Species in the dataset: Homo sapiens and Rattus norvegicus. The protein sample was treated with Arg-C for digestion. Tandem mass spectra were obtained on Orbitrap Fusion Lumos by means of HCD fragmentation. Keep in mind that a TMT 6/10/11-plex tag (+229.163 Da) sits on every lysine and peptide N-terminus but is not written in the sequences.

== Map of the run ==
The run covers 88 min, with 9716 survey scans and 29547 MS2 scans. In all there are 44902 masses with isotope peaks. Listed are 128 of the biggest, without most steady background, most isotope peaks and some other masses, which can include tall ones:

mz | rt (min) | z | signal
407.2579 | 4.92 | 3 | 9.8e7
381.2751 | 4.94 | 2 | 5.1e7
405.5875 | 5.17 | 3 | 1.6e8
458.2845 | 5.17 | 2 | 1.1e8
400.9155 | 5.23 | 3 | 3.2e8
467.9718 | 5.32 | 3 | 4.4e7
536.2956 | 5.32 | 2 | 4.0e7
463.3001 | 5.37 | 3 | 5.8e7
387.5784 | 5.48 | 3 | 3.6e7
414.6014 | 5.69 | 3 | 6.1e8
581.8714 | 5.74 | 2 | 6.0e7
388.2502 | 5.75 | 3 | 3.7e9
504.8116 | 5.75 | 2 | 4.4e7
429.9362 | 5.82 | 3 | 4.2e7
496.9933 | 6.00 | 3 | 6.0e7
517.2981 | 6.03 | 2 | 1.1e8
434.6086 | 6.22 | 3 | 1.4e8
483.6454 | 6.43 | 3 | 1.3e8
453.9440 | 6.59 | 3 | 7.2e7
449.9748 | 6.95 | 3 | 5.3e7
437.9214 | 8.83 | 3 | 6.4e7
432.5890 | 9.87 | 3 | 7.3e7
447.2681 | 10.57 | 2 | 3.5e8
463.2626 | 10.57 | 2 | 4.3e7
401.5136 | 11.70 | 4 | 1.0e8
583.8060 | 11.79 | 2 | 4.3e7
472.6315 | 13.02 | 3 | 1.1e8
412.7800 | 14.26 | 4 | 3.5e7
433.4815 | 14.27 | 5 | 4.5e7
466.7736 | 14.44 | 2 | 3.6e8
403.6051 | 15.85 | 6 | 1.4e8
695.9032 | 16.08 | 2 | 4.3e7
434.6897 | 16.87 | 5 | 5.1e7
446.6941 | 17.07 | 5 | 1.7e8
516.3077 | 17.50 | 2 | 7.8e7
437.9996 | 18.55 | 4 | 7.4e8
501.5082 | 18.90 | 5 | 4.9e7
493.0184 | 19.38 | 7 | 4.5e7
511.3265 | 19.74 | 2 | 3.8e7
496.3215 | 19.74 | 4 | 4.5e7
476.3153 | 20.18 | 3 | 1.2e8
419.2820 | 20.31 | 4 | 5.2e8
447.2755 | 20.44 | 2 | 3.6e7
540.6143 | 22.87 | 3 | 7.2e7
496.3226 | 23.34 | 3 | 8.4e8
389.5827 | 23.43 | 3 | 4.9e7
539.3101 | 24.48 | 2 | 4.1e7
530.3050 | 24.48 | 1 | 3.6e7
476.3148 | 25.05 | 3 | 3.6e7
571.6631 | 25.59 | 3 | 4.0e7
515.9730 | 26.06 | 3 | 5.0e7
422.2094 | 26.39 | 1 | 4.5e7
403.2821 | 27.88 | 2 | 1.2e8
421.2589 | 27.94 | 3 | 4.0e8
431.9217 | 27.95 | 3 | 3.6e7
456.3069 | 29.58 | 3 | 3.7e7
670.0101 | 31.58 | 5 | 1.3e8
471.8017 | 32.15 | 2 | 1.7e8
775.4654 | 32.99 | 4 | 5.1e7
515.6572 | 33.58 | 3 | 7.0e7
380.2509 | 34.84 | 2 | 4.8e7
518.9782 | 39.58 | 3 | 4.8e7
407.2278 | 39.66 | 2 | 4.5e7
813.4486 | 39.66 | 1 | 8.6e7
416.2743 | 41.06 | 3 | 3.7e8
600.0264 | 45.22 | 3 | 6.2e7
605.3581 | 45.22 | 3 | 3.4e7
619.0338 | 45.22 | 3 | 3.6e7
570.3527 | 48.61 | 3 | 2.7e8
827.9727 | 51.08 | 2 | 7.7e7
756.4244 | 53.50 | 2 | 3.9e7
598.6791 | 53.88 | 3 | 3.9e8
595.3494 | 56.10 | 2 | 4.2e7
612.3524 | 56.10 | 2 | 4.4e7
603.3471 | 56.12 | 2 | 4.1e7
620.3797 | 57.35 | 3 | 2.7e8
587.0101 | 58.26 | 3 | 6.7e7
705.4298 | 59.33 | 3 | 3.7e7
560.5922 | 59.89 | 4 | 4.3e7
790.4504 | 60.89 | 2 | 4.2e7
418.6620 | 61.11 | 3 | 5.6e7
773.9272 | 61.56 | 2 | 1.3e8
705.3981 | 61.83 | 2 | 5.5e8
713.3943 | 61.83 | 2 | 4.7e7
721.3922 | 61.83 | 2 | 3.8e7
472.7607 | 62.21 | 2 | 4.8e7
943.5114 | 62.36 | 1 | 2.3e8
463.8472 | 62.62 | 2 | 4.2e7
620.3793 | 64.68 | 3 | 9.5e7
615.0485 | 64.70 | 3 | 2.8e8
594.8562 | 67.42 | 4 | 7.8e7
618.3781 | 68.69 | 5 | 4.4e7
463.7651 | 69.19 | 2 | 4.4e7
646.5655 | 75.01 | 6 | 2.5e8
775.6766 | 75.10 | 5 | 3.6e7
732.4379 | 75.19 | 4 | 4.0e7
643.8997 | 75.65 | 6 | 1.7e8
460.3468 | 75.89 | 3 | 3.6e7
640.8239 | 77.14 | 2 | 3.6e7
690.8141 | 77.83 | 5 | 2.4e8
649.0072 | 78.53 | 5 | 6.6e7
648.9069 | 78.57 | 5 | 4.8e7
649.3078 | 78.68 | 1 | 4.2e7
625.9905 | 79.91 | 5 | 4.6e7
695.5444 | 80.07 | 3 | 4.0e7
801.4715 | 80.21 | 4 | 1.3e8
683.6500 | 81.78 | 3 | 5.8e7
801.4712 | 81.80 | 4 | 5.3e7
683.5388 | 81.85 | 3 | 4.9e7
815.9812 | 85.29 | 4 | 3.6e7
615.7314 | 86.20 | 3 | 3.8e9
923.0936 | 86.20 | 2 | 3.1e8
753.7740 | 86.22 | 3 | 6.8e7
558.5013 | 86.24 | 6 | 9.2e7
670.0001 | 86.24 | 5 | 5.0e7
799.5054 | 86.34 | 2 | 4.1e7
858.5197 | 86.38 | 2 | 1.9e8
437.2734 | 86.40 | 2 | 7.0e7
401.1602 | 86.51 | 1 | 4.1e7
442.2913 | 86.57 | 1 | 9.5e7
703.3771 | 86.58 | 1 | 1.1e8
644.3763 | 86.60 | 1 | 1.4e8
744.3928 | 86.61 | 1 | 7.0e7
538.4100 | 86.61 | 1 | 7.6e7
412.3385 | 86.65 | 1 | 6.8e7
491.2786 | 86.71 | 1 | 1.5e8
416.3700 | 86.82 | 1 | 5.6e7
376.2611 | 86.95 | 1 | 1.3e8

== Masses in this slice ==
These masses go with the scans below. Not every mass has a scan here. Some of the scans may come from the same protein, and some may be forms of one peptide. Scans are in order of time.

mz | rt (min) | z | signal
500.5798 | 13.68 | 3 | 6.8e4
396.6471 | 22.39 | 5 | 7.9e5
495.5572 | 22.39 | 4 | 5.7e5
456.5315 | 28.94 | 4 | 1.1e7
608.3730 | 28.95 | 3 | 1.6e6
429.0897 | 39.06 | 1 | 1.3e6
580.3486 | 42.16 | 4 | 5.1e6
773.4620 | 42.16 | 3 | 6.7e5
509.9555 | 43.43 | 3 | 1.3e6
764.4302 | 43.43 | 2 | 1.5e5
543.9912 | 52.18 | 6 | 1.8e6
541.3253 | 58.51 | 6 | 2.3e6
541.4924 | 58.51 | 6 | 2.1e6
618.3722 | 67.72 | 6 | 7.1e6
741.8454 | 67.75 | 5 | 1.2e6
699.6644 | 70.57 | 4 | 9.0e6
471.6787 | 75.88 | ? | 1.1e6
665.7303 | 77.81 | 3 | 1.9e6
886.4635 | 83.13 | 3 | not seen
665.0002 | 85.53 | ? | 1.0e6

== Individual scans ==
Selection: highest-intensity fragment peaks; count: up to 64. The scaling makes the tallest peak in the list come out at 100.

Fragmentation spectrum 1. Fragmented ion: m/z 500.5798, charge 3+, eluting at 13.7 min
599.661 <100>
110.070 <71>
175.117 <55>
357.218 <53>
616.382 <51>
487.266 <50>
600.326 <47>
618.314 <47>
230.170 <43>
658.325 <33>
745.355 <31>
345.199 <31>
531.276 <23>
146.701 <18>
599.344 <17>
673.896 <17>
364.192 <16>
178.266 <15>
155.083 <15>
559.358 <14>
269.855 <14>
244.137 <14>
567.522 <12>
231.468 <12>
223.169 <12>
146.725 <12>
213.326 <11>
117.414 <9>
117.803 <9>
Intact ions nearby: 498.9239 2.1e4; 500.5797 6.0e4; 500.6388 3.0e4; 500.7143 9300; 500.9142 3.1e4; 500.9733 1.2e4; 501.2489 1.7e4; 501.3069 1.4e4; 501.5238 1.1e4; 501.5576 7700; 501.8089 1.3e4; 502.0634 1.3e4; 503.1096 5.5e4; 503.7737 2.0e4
Peaks accounted for: 175.117 (y1), 487.266 (y5), 244.137 (y5^2), 658.325 (y7), 745.355 (y8), 345.199 (b1), 531.276 (b2), 618.314 (b3), 155.083 (internal PG), 110.070 (immonium H), 230.170 (intact tag)
Leading candidate: DWSHSGNPGASR (almost certain)
Protein: Non-structural maintenance of chromosomes element 3 homolog (NSMCE3, Q96MG7, Homo sapiens)

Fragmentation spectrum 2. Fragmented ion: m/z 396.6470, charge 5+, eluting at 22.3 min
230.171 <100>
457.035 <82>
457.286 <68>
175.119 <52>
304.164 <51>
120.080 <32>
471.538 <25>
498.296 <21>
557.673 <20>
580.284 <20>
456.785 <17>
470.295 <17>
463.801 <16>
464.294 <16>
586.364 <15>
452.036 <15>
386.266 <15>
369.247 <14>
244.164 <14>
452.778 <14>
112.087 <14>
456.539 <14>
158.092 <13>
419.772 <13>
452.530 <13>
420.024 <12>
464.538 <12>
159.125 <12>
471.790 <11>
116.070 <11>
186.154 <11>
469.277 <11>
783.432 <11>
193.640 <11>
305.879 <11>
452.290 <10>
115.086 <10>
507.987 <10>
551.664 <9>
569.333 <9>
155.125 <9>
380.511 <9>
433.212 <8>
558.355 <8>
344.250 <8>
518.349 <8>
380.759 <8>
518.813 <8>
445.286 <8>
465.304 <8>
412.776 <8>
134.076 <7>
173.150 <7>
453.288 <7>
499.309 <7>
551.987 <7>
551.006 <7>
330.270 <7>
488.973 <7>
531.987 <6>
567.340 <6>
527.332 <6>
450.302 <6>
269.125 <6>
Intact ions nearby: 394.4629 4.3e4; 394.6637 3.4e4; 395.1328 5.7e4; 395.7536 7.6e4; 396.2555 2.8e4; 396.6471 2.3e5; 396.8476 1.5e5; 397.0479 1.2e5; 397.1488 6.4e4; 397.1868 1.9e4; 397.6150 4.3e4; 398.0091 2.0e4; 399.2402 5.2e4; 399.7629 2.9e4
Peaks accounted for: 175.119 (y1), 304.164 (y2), 433.212 (y3), 580.284 (y4), 469.277 (y5^2), 518.813 (y6^2), 488.973 (y8^3), 531.987 (y9^3), 386.266 (b1), 193.640 (b1^2), 586.364 (b3), 158.092 (y1-NH3), 498.296 (b2-NH3), 569.333 (b3-NH3), 463.801 (b4-NH3^2), 558.355 (a3), 112.087 (immonium R-NH3), 120.080 (immonium F), 230.171 (intact tag)
Leading candidate: REAKVKFEER (almost certain)
Protein: Large ribosomal subunit protein eL27 (RPL27, P61353, Homo sapiens)

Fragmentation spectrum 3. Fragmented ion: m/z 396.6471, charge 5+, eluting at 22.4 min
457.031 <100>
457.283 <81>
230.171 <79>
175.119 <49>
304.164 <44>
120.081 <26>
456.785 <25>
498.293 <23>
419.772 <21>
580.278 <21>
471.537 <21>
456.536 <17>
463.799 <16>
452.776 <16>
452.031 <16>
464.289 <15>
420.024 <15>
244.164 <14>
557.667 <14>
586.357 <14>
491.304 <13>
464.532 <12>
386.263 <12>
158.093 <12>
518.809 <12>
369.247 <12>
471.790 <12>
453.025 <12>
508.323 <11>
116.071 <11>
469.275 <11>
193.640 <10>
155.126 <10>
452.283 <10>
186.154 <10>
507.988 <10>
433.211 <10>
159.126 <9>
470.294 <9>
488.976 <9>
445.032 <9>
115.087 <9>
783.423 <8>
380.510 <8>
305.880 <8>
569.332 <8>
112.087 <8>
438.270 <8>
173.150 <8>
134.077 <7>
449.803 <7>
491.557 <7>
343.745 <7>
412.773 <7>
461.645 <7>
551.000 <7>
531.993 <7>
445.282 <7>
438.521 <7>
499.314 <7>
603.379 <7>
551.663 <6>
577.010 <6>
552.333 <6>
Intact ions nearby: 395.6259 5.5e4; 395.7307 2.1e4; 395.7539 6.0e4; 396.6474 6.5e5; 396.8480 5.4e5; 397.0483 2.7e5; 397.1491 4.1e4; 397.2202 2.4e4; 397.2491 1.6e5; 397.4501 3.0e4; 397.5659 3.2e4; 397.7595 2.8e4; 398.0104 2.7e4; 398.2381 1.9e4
The same precursor as scan 2 and at about the same time. Recurring here: scan 2's y1, y2, y3, y4, y5^2, y6^2, y8^3 and y9^3.
Peaks accounted for: 175.119 (y1), 304.164 (y2), 433.211 (y3), 580.278 (y4), 469.275 (y5^2), 518.809 (y6^2), 488.976 (y8^3), 531.993 (y9^3), 193.640 (b1^2), 586.357 (b3), 158.093 (y1-NH3), 498.293 (b2-NH3), 569.332 (b3-NH3), 463.799 (b4-NH3^2), 112.087 (immonium R-NH3), 120.081 (immonium F), 230.171 (intact tag)
Leading candidate: REAKVKFEER (almost certain)
Protein: Large ribosomal subunit protein eL27 (RPL27, P61353, Homo sapiens)

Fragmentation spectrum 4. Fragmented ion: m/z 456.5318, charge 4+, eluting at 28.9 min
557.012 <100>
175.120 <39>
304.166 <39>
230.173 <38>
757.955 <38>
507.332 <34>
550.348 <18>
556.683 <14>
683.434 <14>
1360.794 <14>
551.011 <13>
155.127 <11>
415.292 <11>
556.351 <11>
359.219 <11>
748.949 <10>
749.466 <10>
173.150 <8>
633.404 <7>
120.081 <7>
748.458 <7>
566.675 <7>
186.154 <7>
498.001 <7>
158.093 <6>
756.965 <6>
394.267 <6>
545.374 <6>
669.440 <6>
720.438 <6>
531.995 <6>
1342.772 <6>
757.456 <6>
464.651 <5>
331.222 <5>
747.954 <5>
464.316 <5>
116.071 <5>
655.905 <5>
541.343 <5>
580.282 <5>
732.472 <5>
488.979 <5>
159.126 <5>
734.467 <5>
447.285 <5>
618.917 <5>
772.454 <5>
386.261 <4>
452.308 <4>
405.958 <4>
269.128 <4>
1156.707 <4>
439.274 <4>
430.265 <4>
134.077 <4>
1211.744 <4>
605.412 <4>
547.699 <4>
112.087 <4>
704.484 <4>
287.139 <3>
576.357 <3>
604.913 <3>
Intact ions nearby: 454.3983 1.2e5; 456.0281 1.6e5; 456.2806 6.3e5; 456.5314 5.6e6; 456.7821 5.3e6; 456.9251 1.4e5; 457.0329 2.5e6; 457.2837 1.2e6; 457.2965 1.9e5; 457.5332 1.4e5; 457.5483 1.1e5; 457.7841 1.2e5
Relative to scan 2, this peptide measures about 156.10 Da lighter. The peaks in common include scan 2's y1, y2, y4 and y8^3. Shifted by that mass: that scan's b3 to 430.265 (b2 here).
Peaks accounted for: 175.120 (y1), 304.166 (y2), 580.282 (y4), 488.979 (y8^3), 359.219 (b1), 430.265 (b2), 394.267 (b3^2), 415.292 (b5^3), 464.316 (b6^3), 507.332 (b7^3), 550.348 (b8^3), 158.093 (y1-NH3), 287.139 (y2-NH3), 331.222 (a1), 120.081 (immonium F), 230.173 (intact tag), 464.651 (b6^3 iso1)
Leading candidate: EAKVKFEER (almost certain)
Protein: Large ribosomal subunit protein eL27 (RPL27, P61353, Homo sapiens)

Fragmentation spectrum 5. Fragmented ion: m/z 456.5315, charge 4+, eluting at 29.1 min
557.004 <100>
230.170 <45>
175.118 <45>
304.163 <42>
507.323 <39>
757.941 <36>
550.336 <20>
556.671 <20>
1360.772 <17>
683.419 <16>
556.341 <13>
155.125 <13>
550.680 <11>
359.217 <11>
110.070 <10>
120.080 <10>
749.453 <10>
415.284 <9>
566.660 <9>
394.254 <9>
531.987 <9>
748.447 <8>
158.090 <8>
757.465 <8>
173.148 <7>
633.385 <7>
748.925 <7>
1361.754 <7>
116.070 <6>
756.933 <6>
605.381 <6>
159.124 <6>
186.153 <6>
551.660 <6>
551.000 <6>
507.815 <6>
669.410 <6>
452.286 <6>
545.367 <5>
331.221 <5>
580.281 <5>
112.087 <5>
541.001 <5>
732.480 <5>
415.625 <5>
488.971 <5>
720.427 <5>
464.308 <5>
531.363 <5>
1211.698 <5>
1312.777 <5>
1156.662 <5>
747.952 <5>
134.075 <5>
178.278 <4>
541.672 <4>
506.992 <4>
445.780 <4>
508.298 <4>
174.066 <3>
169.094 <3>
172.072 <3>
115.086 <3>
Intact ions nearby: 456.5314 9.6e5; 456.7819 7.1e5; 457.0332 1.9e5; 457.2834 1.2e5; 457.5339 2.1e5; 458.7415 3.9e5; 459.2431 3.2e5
Same precursor as scan 4 and at about the same time. Shared peaks include that scan's b5^3, b6^3, b7^3, b8^3, y1, y2, y4 and y8^3.
Peaks accounted for: 175.118 (y1), 304.163 (y2), 580.281 (y4), 488.971 (y8^3), 359.217 (b1), 394.254 (b3^2), 415.284 (b5^3), 464.308 (b6^3), 507.323 (b7^3), 550.336 (b8^3), 158.090 (y1-NH3), 331.221 (a1), 112.087 (immonium R-NH3), 120.080 (immonium F), 230.170 (intact tag)
Leading candidate: EAKVKFEER (highly likely)
Protein: Large ribosomal subunit protein eL27 (RPL27, P61353, Homo sapiens)

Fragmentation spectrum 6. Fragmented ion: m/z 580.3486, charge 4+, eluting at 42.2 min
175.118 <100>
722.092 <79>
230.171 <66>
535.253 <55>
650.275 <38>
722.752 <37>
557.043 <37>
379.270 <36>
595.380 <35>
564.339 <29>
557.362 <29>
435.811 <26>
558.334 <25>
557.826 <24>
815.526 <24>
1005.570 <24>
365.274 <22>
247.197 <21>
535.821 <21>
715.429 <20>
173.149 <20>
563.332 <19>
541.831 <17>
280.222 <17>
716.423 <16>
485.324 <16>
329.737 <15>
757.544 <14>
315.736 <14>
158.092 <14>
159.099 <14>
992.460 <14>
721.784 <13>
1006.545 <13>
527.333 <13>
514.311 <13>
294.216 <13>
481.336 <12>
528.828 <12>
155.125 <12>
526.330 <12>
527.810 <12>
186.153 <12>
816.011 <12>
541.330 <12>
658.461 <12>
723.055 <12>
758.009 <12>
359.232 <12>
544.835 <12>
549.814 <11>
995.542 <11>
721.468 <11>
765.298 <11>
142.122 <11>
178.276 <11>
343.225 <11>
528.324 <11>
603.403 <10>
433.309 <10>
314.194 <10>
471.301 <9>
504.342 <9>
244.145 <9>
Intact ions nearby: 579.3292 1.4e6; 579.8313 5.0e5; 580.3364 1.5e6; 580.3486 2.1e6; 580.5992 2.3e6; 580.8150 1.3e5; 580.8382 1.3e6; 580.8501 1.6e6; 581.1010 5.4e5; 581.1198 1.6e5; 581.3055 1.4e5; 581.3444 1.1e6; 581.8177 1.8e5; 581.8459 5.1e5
Peaks accounted for: 175.118 (y1), 535.253 (y5), 650.275 (y6), 765.298 (y7), 294.216 (b1^2), 658.461 (b2), 329.737 (b2^2), 757.544 (b3), 379.270 (b3^2), 435.811 (b4^2), 557.043 (b9^3), 595.380 (b10^3), 715.429 (b14^3), 158.092 (y1-NH3), 230.171 (intact tag)
Leading candidate: KAVIVKNIDDGTSDR (almost certain)
Protein: Large ribosomal subunit protein eL27 (RPL27, P61353, Homo sapiens)

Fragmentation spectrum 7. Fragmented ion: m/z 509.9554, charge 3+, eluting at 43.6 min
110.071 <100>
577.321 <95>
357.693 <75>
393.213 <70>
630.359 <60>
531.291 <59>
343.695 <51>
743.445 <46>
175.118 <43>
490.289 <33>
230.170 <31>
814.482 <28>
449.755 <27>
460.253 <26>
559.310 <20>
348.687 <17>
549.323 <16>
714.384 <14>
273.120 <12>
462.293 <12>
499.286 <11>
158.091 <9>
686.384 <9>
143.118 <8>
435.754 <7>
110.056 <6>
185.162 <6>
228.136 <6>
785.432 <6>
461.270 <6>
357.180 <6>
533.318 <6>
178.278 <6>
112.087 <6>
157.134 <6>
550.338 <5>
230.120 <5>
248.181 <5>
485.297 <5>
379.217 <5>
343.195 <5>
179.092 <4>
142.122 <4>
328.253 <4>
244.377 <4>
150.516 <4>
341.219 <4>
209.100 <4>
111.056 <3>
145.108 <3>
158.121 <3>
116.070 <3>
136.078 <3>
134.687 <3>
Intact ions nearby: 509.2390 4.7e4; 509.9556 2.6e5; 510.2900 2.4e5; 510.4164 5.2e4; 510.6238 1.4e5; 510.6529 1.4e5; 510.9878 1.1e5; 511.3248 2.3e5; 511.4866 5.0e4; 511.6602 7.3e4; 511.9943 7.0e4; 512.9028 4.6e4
Peaks accounted for: 175.118 (y1), 460.253 (y4), 531.291 (y5), 630.359 (y6), 743.445 (y7), 814.482 (y8), 490.289 (b2), 577.321 (b3), 714.384 (b4), 357.693 (b4^2), 393.213 (b5^2), 449.755 (b6^2), 499.286 (b7^2), 158.091 (y1-NH3), 273.120 (y2-NH3), 559.310 (b3-H2O), 348.687 (b4-H2O^2), 462.293 (a2), 549.323 (a3), 686.384 (a4), 228.136 (internal VAG), 341.219 (internal LVAG), 357.180 (internal AGID), 110.071 (immonium H), 112.087 (immonium R-NH3), 136.078 (immonium Y), 230.170 (intact tag)
Leading candidate: PYSHALVAGIDR (almost certain)
Protein: Large ribosomal subunit protein eL27 (RPL27, P61353, Homo sapiens)

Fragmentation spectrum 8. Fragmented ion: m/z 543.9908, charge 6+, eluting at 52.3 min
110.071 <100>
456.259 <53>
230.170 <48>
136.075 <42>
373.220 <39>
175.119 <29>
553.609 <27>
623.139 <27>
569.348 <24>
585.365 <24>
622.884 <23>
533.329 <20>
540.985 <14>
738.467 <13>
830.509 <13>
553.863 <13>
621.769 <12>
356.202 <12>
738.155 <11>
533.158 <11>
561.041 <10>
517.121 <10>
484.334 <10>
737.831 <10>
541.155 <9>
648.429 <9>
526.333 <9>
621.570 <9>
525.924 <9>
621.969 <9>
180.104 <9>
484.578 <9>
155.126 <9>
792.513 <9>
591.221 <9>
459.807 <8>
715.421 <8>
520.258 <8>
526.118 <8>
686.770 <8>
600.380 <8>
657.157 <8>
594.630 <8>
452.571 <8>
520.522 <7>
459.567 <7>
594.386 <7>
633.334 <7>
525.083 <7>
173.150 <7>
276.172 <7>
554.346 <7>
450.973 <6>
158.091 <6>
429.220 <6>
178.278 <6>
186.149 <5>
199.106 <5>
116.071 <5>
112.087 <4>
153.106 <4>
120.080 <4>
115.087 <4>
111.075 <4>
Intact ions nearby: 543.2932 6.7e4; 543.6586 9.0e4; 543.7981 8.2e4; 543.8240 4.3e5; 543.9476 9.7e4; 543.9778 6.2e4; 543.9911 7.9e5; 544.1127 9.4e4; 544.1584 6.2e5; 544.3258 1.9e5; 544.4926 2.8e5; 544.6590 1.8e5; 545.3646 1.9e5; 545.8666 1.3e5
Peaks accounted for: 175.119 (y1), 276.172 (y2), 373.220 (y3), 520.258 (y4), 633.334 (y5), 158.091 (y1-NH3), 456.259 (y4-CH4SO), 533.158 (prec-CH4SO^6), 540.985 (prec-NH3^6), 110.071 (immonium H), 112.087 (immonium R-NH3), 120.080 (immonium F), 136.075 (immonium Y), 230.170 (intact tag), 111.075 (immonium H iso1), 533.329 (prec-CH4SO^6 iso1), 541.155 (prec-NH3^6 iso1)
Leading candidate: SKIKSFVKVYNYNHLM[+15.9949]PTR via the M+1 peak (about even)
Protein: Large ribosomal subunit protein eL27 (RPL27, P61353, Homo sapiens), if the peptide is right

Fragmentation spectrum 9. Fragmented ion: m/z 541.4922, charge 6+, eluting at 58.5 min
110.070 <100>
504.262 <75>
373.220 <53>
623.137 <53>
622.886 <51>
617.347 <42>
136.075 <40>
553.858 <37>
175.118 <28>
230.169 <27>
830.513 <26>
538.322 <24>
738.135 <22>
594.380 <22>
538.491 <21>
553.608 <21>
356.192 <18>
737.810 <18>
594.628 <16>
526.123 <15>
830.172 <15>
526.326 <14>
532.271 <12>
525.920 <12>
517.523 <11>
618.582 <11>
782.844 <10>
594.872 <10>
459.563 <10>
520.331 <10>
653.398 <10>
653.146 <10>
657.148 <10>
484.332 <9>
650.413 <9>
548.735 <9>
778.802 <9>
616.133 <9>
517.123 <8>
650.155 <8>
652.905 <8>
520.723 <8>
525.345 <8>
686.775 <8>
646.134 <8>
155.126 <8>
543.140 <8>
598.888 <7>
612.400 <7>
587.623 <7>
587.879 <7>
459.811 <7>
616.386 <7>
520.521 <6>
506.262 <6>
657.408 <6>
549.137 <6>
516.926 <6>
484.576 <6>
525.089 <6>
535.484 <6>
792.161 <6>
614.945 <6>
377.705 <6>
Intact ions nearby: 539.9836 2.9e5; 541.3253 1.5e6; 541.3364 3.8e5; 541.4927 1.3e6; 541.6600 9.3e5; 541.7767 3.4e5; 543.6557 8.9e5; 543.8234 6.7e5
Peaks accounted for: 175.118 (y1), 373.220 (y3), 504.262 (y4), 617.347 (y5), 377.705 (y6^2), 737.810 (b11^3), 792.161 (b12^3), 830.172 (b13^3), 356.192 (y3-NH3), 538.322 (prec-NH3^6), 110.070 (immonium H), 136.075 (immonium Y), 230.169 (intact tag), 538.491 (prec-NH3^6 iso1), 830.513 (b13^3 iso1)
Leading candidate: SKIKSFVKVYNYNHLMPTR via the M+2 peak (more likely than not)
Protein: Large ribosomal subunit protein eL27 (RPL27, P61353, Homo sapiens), if the peptide is right

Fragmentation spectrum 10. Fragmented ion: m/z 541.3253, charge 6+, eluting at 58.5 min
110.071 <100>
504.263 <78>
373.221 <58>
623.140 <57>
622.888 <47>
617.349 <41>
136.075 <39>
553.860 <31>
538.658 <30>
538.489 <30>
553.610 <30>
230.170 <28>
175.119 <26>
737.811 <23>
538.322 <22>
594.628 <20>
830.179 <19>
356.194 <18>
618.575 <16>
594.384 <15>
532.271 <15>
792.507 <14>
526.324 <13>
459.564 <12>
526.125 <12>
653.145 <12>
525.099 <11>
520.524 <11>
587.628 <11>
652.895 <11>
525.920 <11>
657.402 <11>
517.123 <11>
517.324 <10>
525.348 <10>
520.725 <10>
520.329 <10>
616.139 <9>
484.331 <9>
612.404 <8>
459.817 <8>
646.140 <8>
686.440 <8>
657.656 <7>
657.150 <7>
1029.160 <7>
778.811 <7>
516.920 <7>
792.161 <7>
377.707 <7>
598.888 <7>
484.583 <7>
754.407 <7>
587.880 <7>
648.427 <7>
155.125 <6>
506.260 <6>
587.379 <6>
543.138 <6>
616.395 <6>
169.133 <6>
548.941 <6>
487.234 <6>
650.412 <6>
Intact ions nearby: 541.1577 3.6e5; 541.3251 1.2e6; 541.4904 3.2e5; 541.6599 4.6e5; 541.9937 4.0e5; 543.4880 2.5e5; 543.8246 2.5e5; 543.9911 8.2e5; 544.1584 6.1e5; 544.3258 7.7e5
Peaks accounted for: 175.119 (y1), 373.221 (y3), 504.263 (y4), 617.349 (y5), 754.407 (y6), 377.707 (y6^2), 737.811 (b11^3), 792.161 (b12^3), 830.179 (b13^3), 356.194 (y3-NH3), 487.234 (y4-NH3), 538.322 (prec-NH3^6), 110.071 (immonium H), 136.075 (immonium Y), 230.170 (intact tag), 538.489 (prec-NH3^6 iso1), 538.658 (prec-NH3^6 iso2)
Leading candidate: SKIKSFVKVYNYNHLMPTR via the M+1 peak (highly likely)
Protein: Large ribosomal subunit protein eL27 (RPL27, P61353, Homo sapiens)

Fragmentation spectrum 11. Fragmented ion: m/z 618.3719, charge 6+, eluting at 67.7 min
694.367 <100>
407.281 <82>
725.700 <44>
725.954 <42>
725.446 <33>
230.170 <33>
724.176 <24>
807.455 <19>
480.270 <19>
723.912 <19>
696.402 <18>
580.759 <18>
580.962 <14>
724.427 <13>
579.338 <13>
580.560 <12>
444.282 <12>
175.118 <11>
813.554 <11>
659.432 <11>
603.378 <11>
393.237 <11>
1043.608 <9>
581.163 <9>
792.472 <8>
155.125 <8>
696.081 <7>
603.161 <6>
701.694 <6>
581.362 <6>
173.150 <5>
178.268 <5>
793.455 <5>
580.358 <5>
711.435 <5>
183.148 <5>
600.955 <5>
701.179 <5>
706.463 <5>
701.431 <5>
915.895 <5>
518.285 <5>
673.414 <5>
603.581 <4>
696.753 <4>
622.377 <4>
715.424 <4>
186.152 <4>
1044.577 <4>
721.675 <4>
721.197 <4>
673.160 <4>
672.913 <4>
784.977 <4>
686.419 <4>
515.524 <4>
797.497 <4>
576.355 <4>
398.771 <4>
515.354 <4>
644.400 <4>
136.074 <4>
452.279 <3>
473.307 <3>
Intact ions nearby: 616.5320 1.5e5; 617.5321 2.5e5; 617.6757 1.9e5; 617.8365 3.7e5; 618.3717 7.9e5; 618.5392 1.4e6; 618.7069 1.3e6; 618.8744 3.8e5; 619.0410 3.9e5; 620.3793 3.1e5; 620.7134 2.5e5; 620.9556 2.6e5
Peaks accounted for: 175.118 (y1), 813.554 (y5), 407.281 (y5^2), 444.282 (y9^3), 393.237 (b1), 480.270 (b2), 579.338 (b3), 694.367 (b4), 807.455 (b5), 792.472 (b15^3), 515.354 (y2-NH3), 398.771 (y5-NH3^2), 452.279 (a2), 673.414 (internal DKTV), 136.074 (immonium Y), 230.170 (intact tag)
Leading candidate: YSVDIPLDKTVVNKDVFRDPALKR (highly likely)
Protein: Large ribosomal subunit protein eL27 (RPL27, P61353, Homo sapiens)

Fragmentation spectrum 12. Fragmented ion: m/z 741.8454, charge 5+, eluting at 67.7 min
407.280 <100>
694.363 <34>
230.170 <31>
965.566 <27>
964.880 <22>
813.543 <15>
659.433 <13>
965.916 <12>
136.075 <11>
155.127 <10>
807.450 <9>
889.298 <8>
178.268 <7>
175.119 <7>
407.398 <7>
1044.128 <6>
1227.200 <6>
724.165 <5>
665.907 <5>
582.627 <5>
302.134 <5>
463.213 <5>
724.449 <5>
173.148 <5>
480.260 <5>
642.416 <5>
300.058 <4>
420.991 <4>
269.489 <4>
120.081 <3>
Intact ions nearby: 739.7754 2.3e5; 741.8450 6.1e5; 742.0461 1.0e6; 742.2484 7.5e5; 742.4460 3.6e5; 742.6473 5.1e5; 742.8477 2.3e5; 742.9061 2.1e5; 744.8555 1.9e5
The same neutral mass as scan 11, at another charge and at about the same time. Shared peaks include scan 11's b2, b4, b5, y1, y5 and y5^2.
Peaks accounted for: 175.119 (y1), 813.543 (y5), 407.280 (y5^2), 665.907 (y9^2), 480.260 (b2), 694.363 (b4), 807.450 (b5), 964.880 (b19^3), 302.134 (internal SVD), 120.081 (immonium F), 136.075 (immonium Y), 230.170 (intact tag)
Leading candidate: YSVDIPLDKTVVNKDVFRDPALKR (highly likely)
Protein: Large ribosomal subunit protein eL27 (RPL27, P61353, Homo sapiens)

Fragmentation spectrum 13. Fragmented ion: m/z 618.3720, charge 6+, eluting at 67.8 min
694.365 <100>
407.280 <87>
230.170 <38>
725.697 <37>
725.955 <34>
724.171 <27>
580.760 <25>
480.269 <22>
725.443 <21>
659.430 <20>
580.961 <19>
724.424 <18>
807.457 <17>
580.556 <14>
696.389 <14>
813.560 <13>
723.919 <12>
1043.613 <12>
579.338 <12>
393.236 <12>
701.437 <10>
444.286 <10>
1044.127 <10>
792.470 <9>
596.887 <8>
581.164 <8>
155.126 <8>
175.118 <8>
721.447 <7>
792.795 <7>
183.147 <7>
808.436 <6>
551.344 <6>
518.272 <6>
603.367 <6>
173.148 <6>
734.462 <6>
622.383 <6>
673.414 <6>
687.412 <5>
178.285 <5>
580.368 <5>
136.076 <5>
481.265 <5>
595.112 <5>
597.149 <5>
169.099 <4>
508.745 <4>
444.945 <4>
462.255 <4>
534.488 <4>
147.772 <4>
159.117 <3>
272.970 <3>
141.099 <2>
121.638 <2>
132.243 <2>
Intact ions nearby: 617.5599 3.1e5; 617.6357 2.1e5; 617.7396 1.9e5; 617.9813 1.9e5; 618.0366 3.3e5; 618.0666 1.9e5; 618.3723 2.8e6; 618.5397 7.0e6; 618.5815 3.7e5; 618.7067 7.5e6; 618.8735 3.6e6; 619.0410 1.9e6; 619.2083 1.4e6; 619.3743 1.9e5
Same precursor as scan 11 and at about the same time. Recurring here: scan 11's b2, b3, b4, b5, b15^3, y1, y5 and y5^2.
Peaks accounted for: 175.118 (y1), 813.560 (y5), 407.280 (y5^2), 393.236 (b1), 480.269 (b2), 579.338 (b3), 694.365 (b4), 807.457 (b5), 792.470 (b15^3), 462.255 (b2-H2O), 551.344 (a3), 518.272 (internal DVFR), 673.414 (internal DKTV), 136.076 (immonium Y), 230.170 (intact tag)
Leading candidate: YSVDIPLDKTVVNKDVFRDPALKR (highly likely)
Protein: Large ribosomal subunit protein eL27 (RPL27, P61353, Homo sapiens)

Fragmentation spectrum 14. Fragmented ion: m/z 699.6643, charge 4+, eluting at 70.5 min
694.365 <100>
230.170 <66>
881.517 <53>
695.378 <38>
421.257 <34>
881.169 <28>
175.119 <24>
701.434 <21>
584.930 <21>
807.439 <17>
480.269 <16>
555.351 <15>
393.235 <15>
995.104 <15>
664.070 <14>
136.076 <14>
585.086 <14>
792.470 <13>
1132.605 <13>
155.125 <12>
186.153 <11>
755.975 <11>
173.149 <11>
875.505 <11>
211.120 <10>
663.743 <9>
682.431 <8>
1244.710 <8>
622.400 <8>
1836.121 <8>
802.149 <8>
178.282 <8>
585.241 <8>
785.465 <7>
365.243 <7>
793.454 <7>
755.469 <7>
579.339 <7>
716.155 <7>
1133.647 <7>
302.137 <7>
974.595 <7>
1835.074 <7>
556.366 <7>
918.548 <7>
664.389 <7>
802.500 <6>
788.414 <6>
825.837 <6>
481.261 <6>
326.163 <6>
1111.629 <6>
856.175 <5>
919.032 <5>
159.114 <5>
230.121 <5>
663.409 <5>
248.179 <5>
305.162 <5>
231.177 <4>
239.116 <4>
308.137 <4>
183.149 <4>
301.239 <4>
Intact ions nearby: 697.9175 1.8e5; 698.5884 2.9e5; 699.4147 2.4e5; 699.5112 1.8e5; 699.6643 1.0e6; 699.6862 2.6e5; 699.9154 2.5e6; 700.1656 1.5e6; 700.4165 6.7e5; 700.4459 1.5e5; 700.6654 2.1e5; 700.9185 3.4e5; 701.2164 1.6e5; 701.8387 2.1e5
Compared with scan 11, the neutral mass is about 909.56 Da lighter. The peaks in common include scan 11's b1, b2, b3, b4, b5, b15^3 and y1.
Peaks accounted for: 175.119 (y1), 421.257 (y3), 555.351 (y10^3), 995.104 (y13^2), 663.743 (y13^3), 701.434 (y14^3), 393.235 (b1), 480.269 (b2), 579.339 (b3), 694.365 (b4), 807.439 (b5), 1132.605 (b8), 792.470 (b15^3), 305.162 (y2-NH3), 881.517 (y11-NH3^2), 365.243 (a1), 302.137 (internal SVD), 136.076 (immonium Y), 230.170 (intact tag)
Leading candidate: YSVDIPLDKTVVNKDVFR (highly likely)
Protein: Large ribosomal subunit protein eL27 (RPL27, P61353, Homo sapiens)

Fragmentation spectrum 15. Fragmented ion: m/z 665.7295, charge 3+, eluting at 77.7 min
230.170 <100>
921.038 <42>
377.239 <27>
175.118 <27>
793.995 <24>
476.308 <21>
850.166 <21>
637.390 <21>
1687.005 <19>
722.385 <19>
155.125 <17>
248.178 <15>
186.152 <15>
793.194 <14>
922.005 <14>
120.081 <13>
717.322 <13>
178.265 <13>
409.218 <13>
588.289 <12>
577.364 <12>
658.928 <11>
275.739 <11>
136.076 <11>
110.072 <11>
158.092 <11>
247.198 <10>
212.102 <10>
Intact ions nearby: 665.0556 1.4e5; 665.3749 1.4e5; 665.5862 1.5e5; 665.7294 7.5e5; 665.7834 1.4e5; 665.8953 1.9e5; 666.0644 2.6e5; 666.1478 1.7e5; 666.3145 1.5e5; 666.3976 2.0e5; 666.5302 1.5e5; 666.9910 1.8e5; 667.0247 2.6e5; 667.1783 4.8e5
Peaks accounted for: 175.118 (y1), 409.218 (y3), 722.385 (y6), 377.239 (b1), 476.308 (b2), 577.364 (b3), 637.390 (b7^2), 793.995 (b10^2), 158.092 (y1-NH3), 120.081 (immonium F), 136.076 (immonium Y), 230.170 (intact tag)
Leading candidate: FVTPLKEALEAYR (almost certain)
Protein: DNA polymerase epsilon subunit 3 (POLE3, Q9NRF9, Homo sapiens)

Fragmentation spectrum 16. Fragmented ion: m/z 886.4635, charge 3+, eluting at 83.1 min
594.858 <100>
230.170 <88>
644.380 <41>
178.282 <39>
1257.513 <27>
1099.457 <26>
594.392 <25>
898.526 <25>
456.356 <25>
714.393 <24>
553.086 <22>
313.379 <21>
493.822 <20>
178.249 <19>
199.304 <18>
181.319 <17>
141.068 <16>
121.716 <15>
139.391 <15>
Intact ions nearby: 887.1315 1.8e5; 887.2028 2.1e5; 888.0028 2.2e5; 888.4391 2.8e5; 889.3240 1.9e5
Peaks accounted for: 1099.457 (y8), 1257.513 (y10), 493.822 (b5^2), 594.858 (b7^2), 644.380 (b8^2), 230.170 (intact tag)
Leading candidate: KTLNASDVLSAMEEMEFQR (highly likely)
Protein: DNA polymerase epsilon subunit 3 (POLE3, Q9NRF9, Homo sapiens)

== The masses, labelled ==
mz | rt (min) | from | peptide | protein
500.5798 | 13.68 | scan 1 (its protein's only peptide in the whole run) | DWSHSGNPGASR | NSMCE3 (rests on one peptide)
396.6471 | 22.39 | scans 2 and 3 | REAKVKFEER | RPL27
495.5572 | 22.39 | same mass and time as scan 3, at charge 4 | REAKVKFEER | RPL27
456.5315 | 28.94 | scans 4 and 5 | EAKVKFEER | RPL27
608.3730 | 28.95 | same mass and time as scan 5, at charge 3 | EAKVKFEER | RPL27
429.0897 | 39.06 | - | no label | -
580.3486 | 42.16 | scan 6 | KAVIVKNIDDGTSDR | RPL27
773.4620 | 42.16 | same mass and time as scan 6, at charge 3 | KAVIVKNIDDGTSDR | RPL27
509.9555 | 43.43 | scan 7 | PYSHALVAGIDR | RPL27
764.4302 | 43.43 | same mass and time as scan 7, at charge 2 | PYSHALVAGIDR | RPL27
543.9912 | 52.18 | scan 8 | SKIKSFVKVYNYNHLM[+15.9949]PTR via the M+1 peak (only a guess) | RPL27, if the peptide is right
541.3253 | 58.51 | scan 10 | SKIKSFVKVYNYNHLMPTR via the M+1 peak | RPL27
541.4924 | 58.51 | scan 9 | SKIKSFVKVYNYNHLMPTR via the M+2 peak (uncertain) | RPL27, if the peptide is right
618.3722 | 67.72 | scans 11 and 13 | YSVDIPLDKTVVNKDVFRDPALKR | RPL27
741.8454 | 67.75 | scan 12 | YSVDIPLDKTVVNKDVFRDPALKR | RPL27
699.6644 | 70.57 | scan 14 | YSVDIPLDKTVVNKDVFR | RPL27
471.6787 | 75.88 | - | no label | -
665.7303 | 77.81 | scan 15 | FVTPLKEALEAYR | POLE3
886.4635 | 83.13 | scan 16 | KTLNASDVLSAMEEMEFQR | POLE3
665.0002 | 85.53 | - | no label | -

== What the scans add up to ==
- Scans 2, 3, 4, 5, 6, 7, 10, 11, 12, 13 and 14: 7 peptides of Large ribosomal subunit protein eL27 (RPL27, P61353, Homo sapiens). These scans cover residues 22-48, 66-108 and 112-121 of its 136 residues. Scans 8 and 9 may belong here too.
- Scans 15 and 16: 2 peptides of DNA polymerase epsilon subunit 3 (POLE3, Q9NRF9, Homo sapiens). These scans cover residues 62-93 of its 147 residues.